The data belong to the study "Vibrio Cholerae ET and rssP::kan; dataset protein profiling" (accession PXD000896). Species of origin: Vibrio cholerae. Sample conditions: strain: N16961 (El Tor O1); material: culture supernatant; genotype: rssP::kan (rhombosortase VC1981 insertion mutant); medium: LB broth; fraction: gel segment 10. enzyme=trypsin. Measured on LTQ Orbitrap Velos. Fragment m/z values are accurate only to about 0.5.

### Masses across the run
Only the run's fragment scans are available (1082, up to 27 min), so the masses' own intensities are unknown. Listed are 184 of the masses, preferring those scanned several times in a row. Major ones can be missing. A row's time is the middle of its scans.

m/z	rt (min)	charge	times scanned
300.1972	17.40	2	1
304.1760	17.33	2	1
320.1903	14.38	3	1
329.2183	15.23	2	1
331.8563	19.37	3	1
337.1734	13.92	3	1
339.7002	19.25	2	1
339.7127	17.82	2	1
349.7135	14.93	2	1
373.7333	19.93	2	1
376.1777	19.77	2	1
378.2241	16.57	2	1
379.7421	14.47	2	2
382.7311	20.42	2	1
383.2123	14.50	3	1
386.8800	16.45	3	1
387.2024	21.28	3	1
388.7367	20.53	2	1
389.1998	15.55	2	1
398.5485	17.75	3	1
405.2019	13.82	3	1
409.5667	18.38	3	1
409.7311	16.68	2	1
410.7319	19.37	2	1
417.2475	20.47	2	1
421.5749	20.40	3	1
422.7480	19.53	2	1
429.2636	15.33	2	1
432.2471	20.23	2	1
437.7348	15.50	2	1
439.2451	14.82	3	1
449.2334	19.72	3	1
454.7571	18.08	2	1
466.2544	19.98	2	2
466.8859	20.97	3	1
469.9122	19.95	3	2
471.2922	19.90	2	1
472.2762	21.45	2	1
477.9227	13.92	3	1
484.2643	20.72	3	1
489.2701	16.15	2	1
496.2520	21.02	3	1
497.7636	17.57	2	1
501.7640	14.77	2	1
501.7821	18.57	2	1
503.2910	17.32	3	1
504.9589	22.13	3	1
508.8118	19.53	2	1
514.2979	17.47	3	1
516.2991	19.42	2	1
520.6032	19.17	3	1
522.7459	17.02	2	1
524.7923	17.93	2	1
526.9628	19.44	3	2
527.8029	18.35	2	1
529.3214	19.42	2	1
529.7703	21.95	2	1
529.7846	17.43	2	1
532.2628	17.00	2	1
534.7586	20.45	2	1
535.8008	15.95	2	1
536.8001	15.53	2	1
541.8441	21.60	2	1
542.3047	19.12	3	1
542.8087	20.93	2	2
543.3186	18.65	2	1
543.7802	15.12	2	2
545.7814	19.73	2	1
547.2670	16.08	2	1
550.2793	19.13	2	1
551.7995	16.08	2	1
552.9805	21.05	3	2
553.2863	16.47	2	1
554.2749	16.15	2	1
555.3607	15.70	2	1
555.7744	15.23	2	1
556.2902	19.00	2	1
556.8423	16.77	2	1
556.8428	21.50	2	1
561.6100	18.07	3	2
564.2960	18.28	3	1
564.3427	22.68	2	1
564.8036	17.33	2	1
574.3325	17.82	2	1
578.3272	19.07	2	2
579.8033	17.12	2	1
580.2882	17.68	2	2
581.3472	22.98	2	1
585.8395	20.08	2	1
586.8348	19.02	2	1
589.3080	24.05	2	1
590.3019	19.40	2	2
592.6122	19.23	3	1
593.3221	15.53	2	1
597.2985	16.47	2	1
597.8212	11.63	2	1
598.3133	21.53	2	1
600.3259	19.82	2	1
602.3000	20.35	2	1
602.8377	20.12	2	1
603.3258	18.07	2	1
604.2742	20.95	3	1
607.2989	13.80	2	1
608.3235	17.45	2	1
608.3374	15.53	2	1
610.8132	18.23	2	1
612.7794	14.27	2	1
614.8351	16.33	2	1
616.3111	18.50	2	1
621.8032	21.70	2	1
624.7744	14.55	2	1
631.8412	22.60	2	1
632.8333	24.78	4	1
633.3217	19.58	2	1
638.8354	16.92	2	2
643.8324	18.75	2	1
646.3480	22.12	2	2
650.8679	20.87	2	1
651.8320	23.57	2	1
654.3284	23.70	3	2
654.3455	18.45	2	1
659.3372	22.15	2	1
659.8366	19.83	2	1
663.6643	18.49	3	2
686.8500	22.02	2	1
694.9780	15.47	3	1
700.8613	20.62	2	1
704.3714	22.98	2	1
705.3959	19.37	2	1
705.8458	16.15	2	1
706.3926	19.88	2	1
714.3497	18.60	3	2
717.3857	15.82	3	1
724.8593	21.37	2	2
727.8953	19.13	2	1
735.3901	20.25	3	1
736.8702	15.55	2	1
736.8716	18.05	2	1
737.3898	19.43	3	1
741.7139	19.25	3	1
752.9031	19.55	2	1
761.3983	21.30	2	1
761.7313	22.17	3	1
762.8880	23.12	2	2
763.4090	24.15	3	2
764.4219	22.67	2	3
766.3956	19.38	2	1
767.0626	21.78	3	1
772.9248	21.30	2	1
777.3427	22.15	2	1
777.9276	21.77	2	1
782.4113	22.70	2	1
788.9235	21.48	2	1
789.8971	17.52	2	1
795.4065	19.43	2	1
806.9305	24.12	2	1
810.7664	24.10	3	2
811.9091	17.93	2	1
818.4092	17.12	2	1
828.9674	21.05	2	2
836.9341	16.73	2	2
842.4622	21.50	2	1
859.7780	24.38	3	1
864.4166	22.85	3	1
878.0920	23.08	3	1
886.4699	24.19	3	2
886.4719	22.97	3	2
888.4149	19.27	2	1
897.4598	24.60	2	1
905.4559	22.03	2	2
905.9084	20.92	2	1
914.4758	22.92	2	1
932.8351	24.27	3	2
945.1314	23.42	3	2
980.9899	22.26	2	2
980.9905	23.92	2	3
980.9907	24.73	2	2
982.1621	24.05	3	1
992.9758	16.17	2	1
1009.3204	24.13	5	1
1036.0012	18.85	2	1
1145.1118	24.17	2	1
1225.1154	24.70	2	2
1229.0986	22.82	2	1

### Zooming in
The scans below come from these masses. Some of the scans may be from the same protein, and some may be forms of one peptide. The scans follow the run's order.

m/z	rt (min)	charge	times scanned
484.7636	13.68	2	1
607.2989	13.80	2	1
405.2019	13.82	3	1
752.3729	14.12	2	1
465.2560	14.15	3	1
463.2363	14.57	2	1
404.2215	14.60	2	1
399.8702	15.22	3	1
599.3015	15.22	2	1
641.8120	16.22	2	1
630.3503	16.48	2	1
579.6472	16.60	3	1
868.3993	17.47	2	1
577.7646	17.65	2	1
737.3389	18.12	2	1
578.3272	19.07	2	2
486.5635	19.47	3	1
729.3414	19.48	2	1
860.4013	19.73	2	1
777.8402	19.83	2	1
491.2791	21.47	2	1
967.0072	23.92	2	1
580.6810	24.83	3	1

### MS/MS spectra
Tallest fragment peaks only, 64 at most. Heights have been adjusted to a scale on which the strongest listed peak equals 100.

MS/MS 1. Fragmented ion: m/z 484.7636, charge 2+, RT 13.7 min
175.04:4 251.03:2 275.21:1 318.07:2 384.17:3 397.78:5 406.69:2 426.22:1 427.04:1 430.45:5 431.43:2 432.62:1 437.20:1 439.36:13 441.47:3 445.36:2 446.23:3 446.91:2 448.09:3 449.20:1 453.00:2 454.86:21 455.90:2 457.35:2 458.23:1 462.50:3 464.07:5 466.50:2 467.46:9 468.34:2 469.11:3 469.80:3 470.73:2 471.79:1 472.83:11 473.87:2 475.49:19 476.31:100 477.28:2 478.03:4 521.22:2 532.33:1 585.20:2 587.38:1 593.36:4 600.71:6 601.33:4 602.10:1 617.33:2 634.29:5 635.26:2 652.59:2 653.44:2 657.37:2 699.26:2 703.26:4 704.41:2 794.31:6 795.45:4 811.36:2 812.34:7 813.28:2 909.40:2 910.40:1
Annotation: y1 175.04, y3 448.09, y4 585.20, y6 812.34, b3 384.17, b4 521.22, b5 634.29, b6 794.31, p-H2O 2+ 475.49, b5 isotope 635.26, b6 isotope 795.45, y6 isotope 813.28
Call: RLNHLC(+57.02)R (prob. 85%); or other (prob. 15%)
Source protein: Murein endopeptidase K (FXE67_14705, A0A5C9SV08)

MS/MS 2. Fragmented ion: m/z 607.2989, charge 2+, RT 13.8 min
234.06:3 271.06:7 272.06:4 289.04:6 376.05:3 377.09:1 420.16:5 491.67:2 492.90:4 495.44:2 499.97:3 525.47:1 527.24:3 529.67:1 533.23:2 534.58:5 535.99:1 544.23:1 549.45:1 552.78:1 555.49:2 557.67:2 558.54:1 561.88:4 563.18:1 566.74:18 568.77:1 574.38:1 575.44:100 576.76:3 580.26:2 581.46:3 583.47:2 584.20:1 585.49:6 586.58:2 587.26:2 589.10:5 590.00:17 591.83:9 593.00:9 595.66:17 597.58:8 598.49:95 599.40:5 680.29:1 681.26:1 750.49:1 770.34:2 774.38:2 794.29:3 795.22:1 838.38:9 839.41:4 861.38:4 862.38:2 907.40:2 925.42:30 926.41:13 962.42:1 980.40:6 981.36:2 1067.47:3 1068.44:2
Annotation: y2 234.06, y4 420.16, y8 838.38, y9 925.42, y10 2+ 527.24, b2 289.04, b3 376.05, b7 794.29, b9 980.40, b10 1067.47, y9-H2O 907.40, b2-H2O 271.06, p-H2O 2+ 598.49, b7 isotope 795.22, y8 isotope 839.41, y9 isotope 926.41, b9 isotope 981.36, b10 isotope 1068.44
Call: C(+57.02)KSGTM(+15.99)ISVSK (prob. 99%)
Source protein: Lipoprotein (D6U24_07940, A0A246DMH1)

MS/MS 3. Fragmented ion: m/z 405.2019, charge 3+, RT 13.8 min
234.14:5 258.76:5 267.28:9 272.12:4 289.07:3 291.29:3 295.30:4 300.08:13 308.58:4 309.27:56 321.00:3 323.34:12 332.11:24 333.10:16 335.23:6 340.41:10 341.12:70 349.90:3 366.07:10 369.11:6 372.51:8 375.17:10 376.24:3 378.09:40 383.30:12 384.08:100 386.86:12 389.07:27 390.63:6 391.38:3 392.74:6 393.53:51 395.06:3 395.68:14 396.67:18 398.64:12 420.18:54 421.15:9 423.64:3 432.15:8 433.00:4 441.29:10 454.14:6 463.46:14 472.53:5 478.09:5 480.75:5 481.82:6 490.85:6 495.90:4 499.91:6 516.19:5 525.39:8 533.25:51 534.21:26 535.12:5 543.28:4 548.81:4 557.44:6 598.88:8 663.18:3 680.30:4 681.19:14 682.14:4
Same neutral mass as scan 2, in a different charge state and at about the same time. Recurring here: that scan's b2, y2 and y4.
Annotation: y2 234.14, y4 420.18, y5 533.25, y5 2+ 267.28, y6 680.30, y9 2+ 463.46, b2 289.07, b6 681.19, b8 2+ 441.29, b8-H2O 2+ 432.15, b6 2+ or y6 2+ 341.12, y4 isotope 421.15, b6 isotope 682.14
Call: C(+57.02)KSGTM(+15.99)ISVSK (prob. 99%)
Source protein: Lipoprotein (D6U24_07940, A0A246DMH1)

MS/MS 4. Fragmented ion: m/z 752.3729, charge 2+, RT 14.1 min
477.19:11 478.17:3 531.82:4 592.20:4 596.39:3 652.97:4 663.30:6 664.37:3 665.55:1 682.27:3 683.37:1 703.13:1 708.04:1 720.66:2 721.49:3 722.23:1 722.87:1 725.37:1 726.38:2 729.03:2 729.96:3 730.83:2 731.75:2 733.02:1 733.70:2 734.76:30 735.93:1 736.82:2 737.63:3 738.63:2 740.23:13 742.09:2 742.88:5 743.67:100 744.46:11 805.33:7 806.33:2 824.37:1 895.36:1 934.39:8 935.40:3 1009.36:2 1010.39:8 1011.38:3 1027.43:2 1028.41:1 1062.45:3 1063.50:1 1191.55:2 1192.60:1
Annotation: y4 477.19, y5 592.20, y6 663.30, y8 805.33, y9 934.39, y10 1062.45, y10 2+ 531.82, y11 1191.55, y11 2+ 596.39, y12 2+ 652.97, b10 1027.43, b6-NH3 682.27, b10-H2O 1009.36, b10-NH3 1010.39, p-H2O 2+ 743.67, y4 isotope 478.17, y6 isotope 664.37, b6-NH3 isotope 683.37, y8 isotope 806.33, y9 isotope 935.40, b10-NH3 isotope 1011.38, b10 isotope 1028.41, y10 isotope 1063.50, y11 isotope 1192.60
Call: QAIEKEAAADSNTR (prob. 99%)
Source protein: Autoinducer 2-binding periplasmic protein LuxP (VC_1325, Q9KSD3)

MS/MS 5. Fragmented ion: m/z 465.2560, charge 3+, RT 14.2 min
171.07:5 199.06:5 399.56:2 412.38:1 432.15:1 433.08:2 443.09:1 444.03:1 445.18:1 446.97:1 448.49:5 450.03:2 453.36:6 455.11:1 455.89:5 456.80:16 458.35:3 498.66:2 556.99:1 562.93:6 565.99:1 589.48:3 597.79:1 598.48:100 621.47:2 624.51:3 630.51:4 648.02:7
Annotation: y10 2+ 562.93, y11 2+ 598.48, y12 2+ 648.02, b12 2+ 624.51
Call: VVAEVVQHGRGDK (prob. 95%)
Source protein: Large ribosomal subunit protein bL21 (rplU, Q9KUT0)

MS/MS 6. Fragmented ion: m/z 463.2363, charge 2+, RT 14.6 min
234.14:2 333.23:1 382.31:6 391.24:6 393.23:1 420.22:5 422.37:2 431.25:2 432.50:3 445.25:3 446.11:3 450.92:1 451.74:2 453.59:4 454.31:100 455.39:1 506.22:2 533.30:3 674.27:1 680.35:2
Against scan 2, this peptide measures about 288.13 Da lighter. The peaks in common include scan 2's y2 and y4. Shifted by that mass: scan 2's b7 to 506.22 (b5 here).
Annotation: y2 234.14, y3 333.23, y4 420.22, y5 533.30, y6 680.35, y7 2+ 391.24, b5 506.22, y7-H2O 2+ 382.31, b7-H2O 674.27, p-H2O 2+ 454.31
Call: SGTM(+15.99)ISVSK (prob. 99%)
Source protein: Lipoprotein (D6U24_07940, A0A246DMH1)

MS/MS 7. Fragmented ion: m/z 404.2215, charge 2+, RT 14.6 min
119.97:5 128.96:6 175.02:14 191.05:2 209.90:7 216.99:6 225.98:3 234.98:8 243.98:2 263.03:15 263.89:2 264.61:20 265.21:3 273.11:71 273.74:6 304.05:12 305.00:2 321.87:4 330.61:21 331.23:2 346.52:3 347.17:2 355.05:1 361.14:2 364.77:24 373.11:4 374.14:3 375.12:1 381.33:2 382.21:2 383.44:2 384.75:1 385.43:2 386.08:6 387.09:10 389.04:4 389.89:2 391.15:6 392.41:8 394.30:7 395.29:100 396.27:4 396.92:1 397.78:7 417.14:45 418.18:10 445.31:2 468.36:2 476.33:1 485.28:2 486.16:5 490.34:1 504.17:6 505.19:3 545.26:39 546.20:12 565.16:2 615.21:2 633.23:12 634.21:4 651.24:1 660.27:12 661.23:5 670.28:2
Annotation: no ion series assigned
Call: unidentified

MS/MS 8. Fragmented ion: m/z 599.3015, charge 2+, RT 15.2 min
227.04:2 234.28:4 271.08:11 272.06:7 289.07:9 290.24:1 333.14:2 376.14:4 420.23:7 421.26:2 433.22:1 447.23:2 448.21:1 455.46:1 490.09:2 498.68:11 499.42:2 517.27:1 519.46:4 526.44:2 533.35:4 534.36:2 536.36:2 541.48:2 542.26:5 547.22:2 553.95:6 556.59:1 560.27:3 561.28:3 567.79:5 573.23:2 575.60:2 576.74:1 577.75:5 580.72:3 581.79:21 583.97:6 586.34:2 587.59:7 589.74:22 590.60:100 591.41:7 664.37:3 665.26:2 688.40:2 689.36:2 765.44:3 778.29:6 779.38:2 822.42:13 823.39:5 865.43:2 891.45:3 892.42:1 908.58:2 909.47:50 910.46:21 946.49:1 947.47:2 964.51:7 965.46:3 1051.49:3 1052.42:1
Against scan 2, this peptide measures about 15.99 Da lighter. Shared peaks include scan 2's b2, b3, y2 and y4. Shifted by that mass: scan 2's b7 to 778.29, b9 to 964.51, b10 to 1051.49, y8 to 822.42, y9 to 909.47.
Annotation: y2 234.28, y4 420.23, y5 533.35, y6 664.37, y7 765.44, y8 822.42, y9 909.47, y10 2+ 519.46, b2 289.07, b3 376.14, b6 665.26, b7 778.29, b8 865.43, b9 964.51, b10 1051.49, y9-H2O 891.45, b2-H2O 271.08, p-H2O 2+ 590.60, y4 isotope 421.26, b7 isotope 779.38, y8 isotope 823.39, y9 isotope 910.46, b9 isotope 965.46, b10 isotope 1052.42
Call: C(+57.02)KSGTMISVSK (prob. 99%)
Source protein: Lipoprotein (D6U24_07940, A0A246DMH1)

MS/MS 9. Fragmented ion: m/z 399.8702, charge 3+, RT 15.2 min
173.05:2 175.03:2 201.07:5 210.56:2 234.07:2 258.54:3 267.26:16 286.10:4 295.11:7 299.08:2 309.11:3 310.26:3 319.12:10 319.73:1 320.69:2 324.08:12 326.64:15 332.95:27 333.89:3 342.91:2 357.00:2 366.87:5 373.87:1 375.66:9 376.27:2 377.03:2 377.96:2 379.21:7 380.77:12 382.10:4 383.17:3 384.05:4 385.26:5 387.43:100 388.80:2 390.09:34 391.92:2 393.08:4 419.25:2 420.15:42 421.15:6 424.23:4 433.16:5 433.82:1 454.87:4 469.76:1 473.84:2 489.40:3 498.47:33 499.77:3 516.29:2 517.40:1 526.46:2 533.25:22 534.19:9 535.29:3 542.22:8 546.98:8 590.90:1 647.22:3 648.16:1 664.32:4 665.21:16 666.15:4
Same neutral mass as scan 8, at another charge and at about the same time. Shared peaks include scan 8's b6, y4, y5 and y6.
Annotation: y4 420.15, y5 533.25, y5 2+ 267.26, y6 664.32, b6 665.21, b7 2+ 390.09, b7-H2O 2+ 380.77, y4 isotope 421.15, b6 isotope 666.15
Call: C(+57.02)KSGTMISVSK (prob. 99%)
Source protein: Lipoprotein (D6U24_07940, A0A246DMH1)

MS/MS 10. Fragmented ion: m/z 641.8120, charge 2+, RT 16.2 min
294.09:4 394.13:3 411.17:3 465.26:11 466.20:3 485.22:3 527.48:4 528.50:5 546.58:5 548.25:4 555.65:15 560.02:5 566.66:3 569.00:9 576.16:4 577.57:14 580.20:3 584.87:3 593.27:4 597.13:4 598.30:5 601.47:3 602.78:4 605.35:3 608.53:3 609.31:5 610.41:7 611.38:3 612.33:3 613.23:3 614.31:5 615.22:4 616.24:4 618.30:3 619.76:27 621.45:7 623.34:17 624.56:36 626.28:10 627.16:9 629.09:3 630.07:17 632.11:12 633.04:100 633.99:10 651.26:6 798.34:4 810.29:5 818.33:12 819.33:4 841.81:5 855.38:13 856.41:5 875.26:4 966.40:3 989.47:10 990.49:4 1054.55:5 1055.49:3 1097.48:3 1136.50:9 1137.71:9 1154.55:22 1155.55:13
Annotation: y2 294.09, y4 465.26, y6 651.26, y7 798.34, y8 855.38, y10 1097.48, y11 1154.55, b5 485.22, b8 818.33, b10 989.47, b11 1136.50, y9-NH3 966.40, b4-NH3 411.17, b6-H2O 614.31, b11 2+ or y11-H2O 2+ 569.00, p-H2O 2+ 633.04, y4 isotope 466.20, b8 isotope 819.33, y8 isotope 856.41, b10 isotope 990.49, y11 isotope 1155.55
Call: KGNQGFGEGNFK (prob. 99%)
Source protein: p-hydroxyphenylpyruvate dioxygenase (ppdA, Q9RCH2)

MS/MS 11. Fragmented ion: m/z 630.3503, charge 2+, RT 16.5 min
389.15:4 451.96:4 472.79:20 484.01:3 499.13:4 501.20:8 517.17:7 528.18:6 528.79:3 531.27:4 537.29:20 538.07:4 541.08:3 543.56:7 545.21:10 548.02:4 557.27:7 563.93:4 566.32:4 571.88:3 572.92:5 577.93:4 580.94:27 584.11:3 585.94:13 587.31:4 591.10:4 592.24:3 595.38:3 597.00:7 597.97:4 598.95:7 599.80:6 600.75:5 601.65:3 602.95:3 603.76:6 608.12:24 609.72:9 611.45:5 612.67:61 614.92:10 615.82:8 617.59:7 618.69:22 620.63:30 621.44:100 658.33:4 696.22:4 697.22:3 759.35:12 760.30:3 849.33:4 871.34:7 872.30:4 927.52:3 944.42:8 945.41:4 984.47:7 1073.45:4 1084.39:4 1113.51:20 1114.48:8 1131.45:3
Annotation: y3 389.15, y4 545.21, y5 658.33, y6 759.35, y8 944.42, y8 2+ 472.79, y9 1073.45, y9 2+ 537.29, y10 2+ 580.94, b5 501.20, b8 871.34, b9 984.47, b10 1113.51, y8-NH3 927.52, b6-H2O 584.11, p-H2O 2+ 621.44, y6 isotope 760.30, b8 isotope 872.30, y8 isotope 945.41, b10 isotope 1114.48
Call: VSEGQTLRLEK (prob. 99%)
Source protein: Large ribosomal subunit protein bL21 (rplU, Q9KUT0)

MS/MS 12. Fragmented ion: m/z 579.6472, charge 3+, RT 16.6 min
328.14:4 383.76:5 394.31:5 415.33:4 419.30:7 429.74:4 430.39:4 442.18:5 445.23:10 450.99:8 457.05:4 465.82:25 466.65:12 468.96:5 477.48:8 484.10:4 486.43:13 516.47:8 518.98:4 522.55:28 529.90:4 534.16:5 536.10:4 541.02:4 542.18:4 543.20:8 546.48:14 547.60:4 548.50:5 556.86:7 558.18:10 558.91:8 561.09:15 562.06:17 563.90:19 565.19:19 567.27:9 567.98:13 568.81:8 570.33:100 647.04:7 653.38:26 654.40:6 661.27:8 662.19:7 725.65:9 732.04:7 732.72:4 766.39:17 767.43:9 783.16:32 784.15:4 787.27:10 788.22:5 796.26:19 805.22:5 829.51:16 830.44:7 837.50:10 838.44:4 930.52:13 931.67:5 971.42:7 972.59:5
Annotation: y4 445.23, y6 653.38, y7 766.39, y8 837.50, y8 2+ 419.30, y12 2+ 661.27, y13 2+ 725.65, y14 2+ 783.16, y14 3+ 522.55, b7 787.27, b9 971.42, b9 2+ 486.43, b14 2+ 732.04, b15 2+ 796.26, y6 isotope 654.40, y7 isotope 767.43, b7 isotope 788.22, y8 isotope 838.44, b9 isotope 972.59
Call: TADKNEQLAIAHGIQK (prob. 99%)
Source protein: ABC transporter substrate-binding protein (FXE67_04860, A0A8B5ZNI5)

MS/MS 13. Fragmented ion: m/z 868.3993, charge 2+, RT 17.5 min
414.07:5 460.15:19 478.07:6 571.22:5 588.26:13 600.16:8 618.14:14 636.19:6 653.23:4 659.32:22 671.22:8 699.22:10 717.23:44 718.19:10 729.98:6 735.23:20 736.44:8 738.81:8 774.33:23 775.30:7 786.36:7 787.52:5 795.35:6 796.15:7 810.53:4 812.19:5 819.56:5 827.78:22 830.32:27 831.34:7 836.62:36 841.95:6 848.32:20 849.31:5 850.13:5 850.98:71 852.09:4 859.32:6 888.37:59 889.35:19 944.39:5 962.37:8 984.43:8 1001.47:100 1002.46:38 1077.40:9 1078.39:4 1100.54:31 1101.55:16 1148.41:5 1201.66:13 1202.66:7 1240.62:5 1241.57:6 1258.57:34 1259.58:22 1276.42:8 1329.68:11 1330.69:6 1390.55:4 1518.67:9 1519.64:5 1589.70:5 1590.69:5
Annotation: y5 588.26, y6 659.32, y7 774.33, y8 888.37, y9 1001.47, y10 1100.54, y11 1201.66, y12 1258.57, y13 1329.68, y14 2+ 738.81, b5 478.07, b7 636.19, b8 735.23, b9 848.32, b10 962.37, b11 1077.40, b12 1148.41, b13 1276.42, b14 1390.55, b15 1518.67, b16 1589.70, y5-NH3 571.22, y9-NH3 984.43, y12-H2O 1240.62, y12-NH3 1241.57, b7-H2O 618.14, b8-H2O 717.23, b9-H2O 830.32, b10-H2O 944.39, b5-H2O or y4 460.15, p-H2O 2+ 859.32, b8-H2O isotope 718.19, y7 isotope 775.30, b9 isotope 849.31, y8 isotope 889.35, y9 isotope 1002.46, b11 isotope 1078.39, y10 isotope 1101.55, y11 isotope 1202.66, y12 isotope 1259.58, y13 isotope 1330.69, b15 isotope 1519.64, b16 isotope 1590.69
Call: SGDM(+15.99)AGTVLNDAQNQAK (prob. 99%)
Source protein: Autoinducer 2-binding periplasmic protein LuxP (VC_1325, Q9KSD3)

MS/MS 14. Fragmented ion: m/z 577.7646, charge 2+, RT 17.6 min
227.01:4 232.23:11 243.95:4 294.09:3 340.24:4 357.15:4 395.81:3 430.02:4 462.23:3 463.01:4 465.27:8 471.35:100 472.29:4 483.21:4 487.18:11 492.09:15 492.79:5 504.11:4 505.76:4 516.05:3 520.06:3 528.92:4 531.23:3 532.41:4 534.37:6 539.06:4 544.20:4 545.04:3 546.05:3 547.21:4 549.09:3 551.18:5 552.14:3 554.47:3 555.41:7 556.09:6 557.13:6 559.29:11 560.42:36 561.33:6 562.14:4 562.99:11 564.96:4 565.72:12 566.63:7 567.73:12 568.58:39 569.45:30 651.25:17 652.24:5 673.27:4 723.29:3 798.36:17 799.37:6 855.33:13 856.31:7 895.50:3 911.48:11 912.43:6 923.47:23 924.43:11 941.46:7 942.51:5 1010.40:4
Relative to scan 10, this peptide measures about 128.09 Da lighter. Recurring here: that scan's y2, y4, y6, y7 and y8. Moved by the same mass: that scan's b5 to 357.15 (b4 here).
Annotation: y2 294.09, y4 465.27, y6 651.25, y7 798.36, y8 855.33, y9 2+ 492.09, b4 357.15, b5 504.11, b4-NH3 340.24, b5-NH3 487.18, b6-NH3 544.20, b7-NH3 673.27, p-H2O 2+ 568.58, y6 isotope 652.24, y7 isotope 799.37, y8 isotope 856.31
Call: GNQGFGEGNFK (prob. 99%)
Source protein: p-hydroxyphenylpyruvate dioxygenase (ppdA, Q9RCH2)

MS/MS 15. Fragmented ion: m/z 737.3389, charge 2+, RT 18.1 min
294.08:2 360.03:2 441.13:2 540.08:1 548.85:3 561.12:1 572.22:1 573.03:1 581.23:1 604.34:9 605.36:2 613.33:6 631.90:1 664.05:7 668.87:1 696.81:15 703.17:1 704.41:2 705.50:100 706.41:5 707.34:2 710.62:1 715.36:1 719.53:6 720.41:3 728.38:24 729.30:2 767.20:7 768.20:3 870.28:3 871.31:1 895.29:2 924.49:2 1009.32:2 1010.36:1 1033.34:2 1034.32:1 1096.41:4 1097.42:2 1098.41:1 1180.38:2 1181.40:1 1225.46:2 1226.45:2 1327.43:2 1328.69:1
Annotation: y2 294.08, y3 441.13, y5 767.20, y6 895.29, y7 1009.32, y8 1096.41, y8 2+ 548.85, y9 1225.46, y9 2+ 613.33, b7 870.28, b8 1033.34, b9 1180.38, b10 1327.43, y9-H2O 2+ or y4 604.34, p-H2O 2+ 728.38, y5 isotope 768.20, b7 isotope 871.31, y7 isotope 1010.36, b8 isotope 1034.32, y8 isotope 1097.42, b9 isotope 1181.40, y9 isotope 1226.45
Call: FTESNKYYM(+15.99)FK (prob. 99%)
Source protein: Lipoprotein (D6U24_07940, A0A246DMH1)

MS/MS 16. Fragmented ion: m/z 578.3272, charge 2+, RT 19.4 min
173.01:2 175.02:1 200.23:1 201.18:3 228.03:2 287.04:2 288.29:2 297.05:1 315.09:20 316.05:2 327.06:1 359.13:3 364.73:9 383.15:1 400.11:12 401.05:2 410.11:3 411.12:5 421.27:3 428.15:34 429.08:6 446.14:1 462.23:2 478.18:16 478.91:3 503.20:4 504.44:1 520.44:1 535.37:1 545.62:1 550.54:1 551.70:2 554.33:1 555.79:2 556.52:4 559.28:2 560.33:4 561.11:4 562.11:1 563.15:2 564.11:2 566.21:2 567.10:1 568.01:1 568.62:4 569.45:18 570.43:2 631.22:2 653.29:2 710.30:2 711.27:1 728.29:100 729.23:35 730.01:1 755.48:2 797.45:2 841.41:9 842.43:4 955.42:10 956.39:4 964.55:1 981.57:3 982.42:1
Annotation: y3 359.13, y5 503.20, y7 728.29, y7 2+ 364.73, y8 841.41, y8 2+ 421.27, y9 955.42, y9 2+ 478.18, b2 201.18, b3 315.09, b4 428.15, b6 653.29, b10 981.57, b4-H2O 410.11, b4-NH3 411.12, a2 173.01, a4 400.11, p-H2O 2+ 569.45, y7 isotope 729.23, y8 isotope 842.43, y9 isotope 956.39, b10 isotope 982.42
Call: SLNLPQGSAIR (prob. 99%)
Source protein: Peptidase (D6U24_03420, A0A2V4NIL5)

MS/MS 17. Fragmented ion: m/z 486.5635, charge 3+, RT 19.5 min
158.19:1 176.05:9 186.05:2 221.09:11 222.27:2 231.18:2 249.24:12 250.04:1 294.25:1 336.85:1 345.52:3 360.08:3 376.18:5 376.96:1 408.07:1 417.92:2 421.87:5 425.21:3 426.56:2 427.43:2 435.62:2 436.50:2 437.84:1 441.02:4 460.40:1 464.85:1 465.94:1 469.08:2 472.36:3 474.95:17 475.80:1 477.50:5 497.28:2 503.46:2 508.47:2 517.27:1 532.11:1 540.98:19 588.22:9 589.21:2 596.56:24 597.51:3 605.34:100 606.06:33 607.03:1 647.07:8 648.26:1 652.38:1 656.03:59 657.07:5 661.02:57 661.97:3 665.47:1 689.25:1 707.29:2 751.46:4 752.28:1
Compared with scan 15, the neutral mass is about 15.99 Da lighter. Shifted by that mass, divided by the ion's charge: scan 15's y3 to 425.21, y5 to 751.46, y8 2+ to 540.98, y9 2+ to 605.34.
Annotation: y3 425.21, y4 588.22, y5 751.46, y5 2+ 376.18, y8 2+ 540.98, y9 2+ 605.34, y10 2+ 656.03, b2 249.24, y9-H2O 2+ 596.56, b2-H2O 231.18, a2 221.09, y4 isotope 589.21, y5 isotope 752.28
Call: FTESNKYYMFK (prob. 99%)
Source protein: Lipoprotein (D6U24_07940, A0A246DMH1)

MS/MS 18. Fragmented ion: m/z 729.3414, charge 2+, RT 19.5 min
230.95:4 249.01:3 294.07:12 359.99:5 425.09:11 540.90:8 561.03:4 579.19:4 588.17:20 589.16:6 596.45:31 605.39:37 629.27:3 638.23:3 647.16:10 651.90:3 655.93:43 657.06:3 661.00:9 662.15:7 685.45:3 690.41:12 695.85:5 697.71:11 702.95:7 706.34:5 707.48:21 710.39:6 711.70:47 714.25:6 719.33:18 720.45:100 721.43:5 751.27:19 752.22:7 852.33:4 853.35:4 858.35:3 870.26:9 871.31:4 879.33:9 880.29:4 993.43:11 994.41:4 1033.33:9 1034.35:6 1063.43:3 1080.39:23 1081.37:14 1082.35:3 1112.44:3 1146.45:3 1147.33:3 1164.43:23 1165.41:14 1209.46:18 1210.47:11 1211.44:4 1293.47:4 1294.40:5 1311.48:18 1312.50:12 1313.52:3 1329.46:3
Same neutral mass as scan 17, at another charge and at about the same time. The peaks in common include that scan's b2, y3, y4, y5, y8 2+, y9 2+ and y10 2+.
Annotation: y2 294.07, y3 425.09, y4 588.17, y5 751.27, y6 879.33, y7 993.43, y8 1080.39, y8 2+ 540.90, y9 1209.46, y9 2+ 605.39, y10 2+ 655.93, b2 249.01, b5 579.19, b7 870.26, b8 1033.33, b9 1164.43, b10 1311.48, y8-NH3 1063.43, y9-H2O 2+ 596.45, b2-H2O 230.95, b3-H2O 359.99, b7-H2O 852.33, b9-H2O 1146.45, b9-NH3 1147.33, b10-NH3 1294.40, p-H2O 2+ 720.45, y4 isotope 589.16, y5 isotope 752.22, b7 isotope 871.31, y6 isotope 880.29, y7 isotope 994.41, b8 isotope 1034.35, y8 isotope 1081.37, b9 isotope 1165.41, y9 isotope 1210.47, b10 isotope 1312.50
Call: FTESNKYYMFK (prob. 99%)
Source protein: Lipoprotein (D6U24_07940, A0A246DMH1)

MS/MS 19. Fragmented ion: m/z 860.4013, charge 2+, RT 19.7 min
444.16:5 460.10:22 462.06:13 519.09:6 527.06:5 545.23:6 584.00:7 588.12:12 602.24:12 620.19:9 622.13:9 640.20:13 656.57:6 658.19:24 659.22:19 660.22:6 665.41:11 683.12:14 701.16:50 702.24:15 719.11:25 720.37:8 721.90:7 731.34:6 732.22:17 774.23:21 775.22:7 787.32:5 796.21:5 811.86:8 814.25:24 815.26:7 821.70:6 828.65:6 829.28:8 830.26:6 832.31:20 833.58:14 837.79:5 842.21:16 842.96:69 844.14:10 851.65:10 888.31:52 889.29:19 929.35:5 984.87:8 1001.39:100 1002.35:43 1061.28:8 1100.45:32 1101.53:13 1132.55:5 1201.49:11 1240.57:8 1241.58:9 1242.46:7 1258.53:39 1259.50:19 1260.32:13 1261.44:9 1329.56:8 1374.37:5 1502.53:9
Relative to scan 13, this peptide measures about 16.00 Da lighter. The peaks in common include that scan's y6, y7, y8, y9, y10, y11, y12 and y13. Shifted by that mass: scan 13's b5 to 462.06, b7 to 620.19, b8 to 719.11, b9 to 832.31, b11 to 1061.28.
Annotation: y4 460.10, y5 588.12, y6 659.22, y7 774.23, y8 888.31, y9 1001.39, y10 1100.45, y11 1201.49, y12 1258.53, y13 1329.56, y13 2+ 665.41, b5 462.06, b6 519.09, b7 620.19, b8 719.11, b9 832.31, b11 1061.28, b12 1132.55, b14 1374.37, b15 1502.53, y12-H2O 1240.57, y12-NH3 1241.58, y14-H2O 2+ 721.90, b5-H2O 444.16, b7-H2O 602.24, b8-H2O 701.16, b9-H2O 814.25, b10-NH3 929.35, y6 isotope 660.22, b8-H2O isotope 702.24, y7 isotope 775.22, y8 isotope 889.29, y9 isotope 1002.35, y10 isotope 1101.53, y12 isotope 1259.50
Call: SGDMAGTVLNDAQNQAK (prob. 99%)
Source protein: Autoinducer 2-binding periplasmic protein LuxP (VC_1325, Q9KSD3)

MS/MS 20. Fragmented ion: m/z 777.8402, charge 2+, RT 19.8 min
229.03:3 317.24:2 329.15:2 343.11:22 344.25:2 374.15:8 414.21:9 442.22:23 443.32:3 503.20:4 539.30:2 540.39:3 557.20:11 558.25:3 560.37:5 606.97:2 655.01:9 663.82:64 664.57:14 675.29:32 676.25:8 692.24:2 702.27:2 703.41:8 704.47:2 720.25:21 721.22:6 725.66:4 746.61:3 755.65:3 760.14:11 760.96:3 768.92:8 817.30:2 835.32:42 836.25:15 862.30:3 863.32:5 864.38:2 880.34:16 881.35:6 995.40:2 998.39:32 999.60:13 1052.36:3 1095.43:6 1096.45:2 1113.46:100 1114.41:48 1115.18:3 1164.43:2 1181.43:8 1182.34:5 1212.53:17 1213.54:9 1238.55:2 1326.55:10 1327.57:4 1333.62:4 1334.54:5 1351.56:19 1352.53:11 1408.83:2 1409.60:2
Annotation: y3 317.24, y4 374.15, y5 503.20, y6 560.37, y7 675.29, y8 835.32, y9 998.39, y10 1113.46, y11 1212.53, y11 2+ 606.97, y12 1326.55, y12 2+ 663.82, b2 229.03, b3 343.11, b4 442.22, b5 557.20, b6 720.25, b7 880.34, b8 995.40, b9 1052.36, b10 1181.43, b11 1238.55, b12 1351.56, y7-H2O 2+ 329.15, y8-H2O 817.30, y10-H2O 1095.43, y12-H2O 2+ 655.01, b5-H2O 539.30, b6-H2O 702.27, b6-NH3 703.41, b7-H2O 862.30, b7-NH3 863.32, b10-NH3 1164.43, b12-H2O 1333.62, b12-NH3 1334.54, a4 414.21, a6 692.24, p-H2O 2+ 768.92, b4 isotope 443.32, b5 isotope 558.25, y7 isotope 676.25, b6-NH3 isotope 704.47, b6 isotope 721.22, y8 isotope 836.25, b7-NH3 isotope 864.38, b7 isotope 881.35, y10 isotope 1114.41, b10 isotope 1182.34, y11 isotope 1213.54, y12 isotope 1327.57, b12 isotope 1352.53
Call: DINVDYC(+57.02)DGEGLGK (prob. 99%)
Source protein: Lipoprotein (D6U24_07940, A0A246DMH1)

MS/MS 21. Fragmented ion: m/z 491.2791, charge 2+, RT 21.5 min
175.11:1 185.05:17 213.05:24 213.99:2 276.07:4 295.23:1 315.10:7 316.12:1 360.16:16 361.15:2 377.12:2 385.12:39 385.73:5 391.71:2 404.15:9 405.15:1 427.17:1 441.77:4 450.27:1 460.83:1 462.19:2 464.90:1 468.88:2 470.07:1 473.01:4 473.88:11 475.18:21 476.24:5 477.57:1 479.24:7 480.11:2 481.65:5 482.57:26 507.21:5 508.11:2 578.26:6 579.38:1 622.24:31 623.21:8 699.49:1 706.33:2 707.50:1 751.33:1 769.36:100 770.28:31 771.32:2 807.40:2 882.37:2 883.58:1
Annotation: y2 276.07, y3 404.15, y4 475.18, y5 622.24, y6 769.36, y6 2+ 385.12, y7 2+ 441.77, b2 213.05, b3 360.16, b4 507.21, b5 578.26, b6 706.33, b7 807.40, a2 185.05, a4 479.24, b3 isotope 361.15, y3 isotope 405.15, y4 isotope 476.24, b4 isotope 508.11, b5 isotope 579.38, y5 isotope 623.21, b6 isotope 707.50, y6 isotope 770.28
Call: VLFFAQTR (prob. 99%)
Source protein: Molybdopterin synthase sulfur carrier subunit (moaD, A0A5B1BZI7)

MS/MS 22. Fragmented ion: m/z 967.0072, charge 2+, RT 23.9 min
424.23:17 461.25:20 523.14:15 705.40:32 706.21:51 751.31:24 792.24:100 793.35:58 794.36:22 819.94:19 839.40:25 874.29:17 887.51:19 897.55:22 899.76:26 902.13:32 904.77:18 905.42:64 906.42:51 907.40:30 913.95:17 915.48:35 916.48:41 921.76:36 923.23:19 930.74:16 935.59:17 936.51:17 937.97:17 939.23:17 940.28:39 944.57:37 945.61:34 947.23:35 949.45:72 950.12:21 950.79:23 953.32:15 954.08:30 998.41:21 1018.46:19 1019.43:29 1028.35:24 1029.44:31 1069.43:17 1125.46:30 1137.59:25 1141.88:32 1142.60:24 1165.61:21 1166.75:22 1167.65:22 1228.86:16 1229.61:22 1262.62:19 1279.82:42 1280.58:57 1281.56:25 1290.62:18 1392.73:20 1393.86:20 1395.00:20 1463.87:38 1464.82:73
Annotation: y4 461.25, y6 705.40, y7 792.24, y8 905.42, y9 1018.46, y10 1165.61, y11 1279.82, y12 1392.73, y13 1463.87, y16 2+ 874.29, b9 915.48, b11 1141.88, b12 1228.86, y11-NH3 1262.62, b8-NH3 751.31, b9-H2O 897.55, y8-H2O or a9 887.51, y7 isotope 793.35, y12 isotope 1393.86
Call: EGALVAINFLLSDEAQSR (prob. 99%)
Source protein: ABC transporter substrate-binding protein (EYB64_04470, A0A7Z8DV78)

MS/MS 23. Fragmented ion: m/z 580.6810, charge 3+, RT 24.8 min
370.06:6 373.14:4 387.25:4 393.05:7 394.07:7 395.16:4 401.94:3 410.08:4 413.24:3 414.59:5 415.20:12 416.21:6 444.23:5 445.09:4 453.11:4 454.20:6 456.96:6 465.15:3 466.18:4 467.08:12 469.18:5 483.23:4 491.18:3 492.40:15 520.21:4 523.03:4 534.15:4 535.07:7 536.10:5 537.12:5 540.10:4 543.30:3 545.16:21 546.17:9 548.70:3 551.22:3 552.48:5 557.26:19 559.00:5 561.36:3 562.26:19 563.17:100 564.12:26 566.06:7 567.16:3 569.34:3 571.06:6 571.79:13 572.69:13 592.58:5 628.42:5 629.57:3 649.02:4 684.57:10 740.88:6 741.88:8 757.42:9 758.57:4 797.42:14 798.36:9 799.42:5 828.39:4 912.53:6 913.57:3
Annotation: y3 373.14, y4 444.23, y5 557.26, y6 628.42, y7 757.42, y8 828.39, y8 2+ 415.20, b9 912.53, b10 2+ 492.40, b14 2+ 684.57, b16 2+ 797.42, y7 isotope 758.57, b9 isotope 913.57
Call: IPVFGVDALAEALALIK (prob. 99%)
Source protein: Autoinducer 2-binding periplasmic protein LuxP (VC_1325, Q9KSD3)

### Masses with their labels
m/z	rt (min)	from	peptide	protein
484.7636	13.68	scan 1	RLNHLC(+57.02)R	Murein endopeptidase K (A0A5C9SV08)
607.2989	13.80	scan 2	C(+57.02)KSGTM(+15.99)ISVSK	Lipoprotein (A0A246DMH1)
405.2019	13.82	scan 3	C(+57.02)KSGTM(+15.99)ISVSK	Lipoprotein (A0A246DMH1)
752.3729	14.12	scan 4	QAIEKEAAADSNTR	Autoinducer 2-binding periplasmic protein LuxP (Q9KSD3)
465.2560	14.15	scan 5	VVAEVVQHGRGDK	rplU
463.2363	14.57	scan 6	SGTM(+15.99)ISVSK	Lipoprotein (A0A246DMH1)
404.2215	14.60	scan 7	not assigned	-
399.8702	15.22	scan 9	C(+57.02)KSGTMISVSK	Lipoprotein (A0A246DMH1)
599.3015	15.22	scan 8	C(+57.02)KSGTMISVSK	Lipoprotein (A0A246DMH1)
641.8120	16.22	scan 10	KGNQGFGEGNFK	ppdA
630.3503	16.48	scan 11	VSEGQTLRLEK	rplU
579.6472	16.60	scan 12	TADKNEQLAIAHGIQK	ABC transporter substrate-binding protein (A0A8B5ZNI5)
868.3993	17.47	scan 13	SGDM(+15.99)AGTVLNDAQNQAK	Autoinducer 2-binding periplasmic protein LuxP (Q9KSD3)
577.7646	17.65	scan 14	GNQGFGEGNFK	ppdA
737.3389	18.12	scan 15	FTESNKYYM(+15.99)FK	Lipoprotein (A0A246DMH1)
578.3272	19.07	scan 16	SLNLPQGSAIR	Peptidase (A0A2V4NIL5)
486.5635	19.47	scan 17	FTESNKYYMFK	Lipoprotein (A0A246DMH1)
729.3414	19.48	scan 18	FTESNKYYMFK	Lipoprotein (A0A246DMH1)
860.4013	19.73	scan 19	SGDMAGTVLNDAQNQAK	Autoinducer 2-binding periplasmic protein LuxP (Q9KSD3)
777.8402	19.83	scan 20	DINVDYC(+57.02)DGEGLGK	Lipoprotein (A0A246DMH1)
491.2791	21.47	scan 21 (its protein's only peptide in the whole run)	VLFFAQTR	moaD (rests on one peptide)
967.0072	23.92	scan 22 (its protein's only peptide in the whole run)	EGALVAINFLLSDEAQSR	ABC transporter substrate-binding protein (A0A7Z8DV78) (rests on one peptide)
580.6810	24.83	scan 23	IPVFGVDALAEALALIK	Autoinducer 2-binding periplasmic protein LuxP (Q9KSD3)

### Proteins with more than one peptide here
- Scans 2, 3, 6, 8, 9, 15, 17, 18 and 20: 4 peptides of Lipoprotein (D6U24_07940, A0A246DMH1). These scans cover residues 82-117 of its 117 residues.
- Scans 4, 13, 19 and 23: 3 peptides of Autoinducer 2-binding periplasmic protein LuxP (VC_1325, Q9KSD3). These scans cover residues 43-56 and 250-283 of its 324 residues.
- Scans 5 and 11: 2 peptides of Large ribosomal subunit protein bL21 (rplU, Q9KUT0). These scans cover residues 14-24 and 59-71 of its 103 residues.
- Scans 10 and 14: 2 peptides of p-hydroxyphenylpyruvate dioxygenase (ppdA, Q9RCH2). These scans cover residues 339-350 of its 369 residues.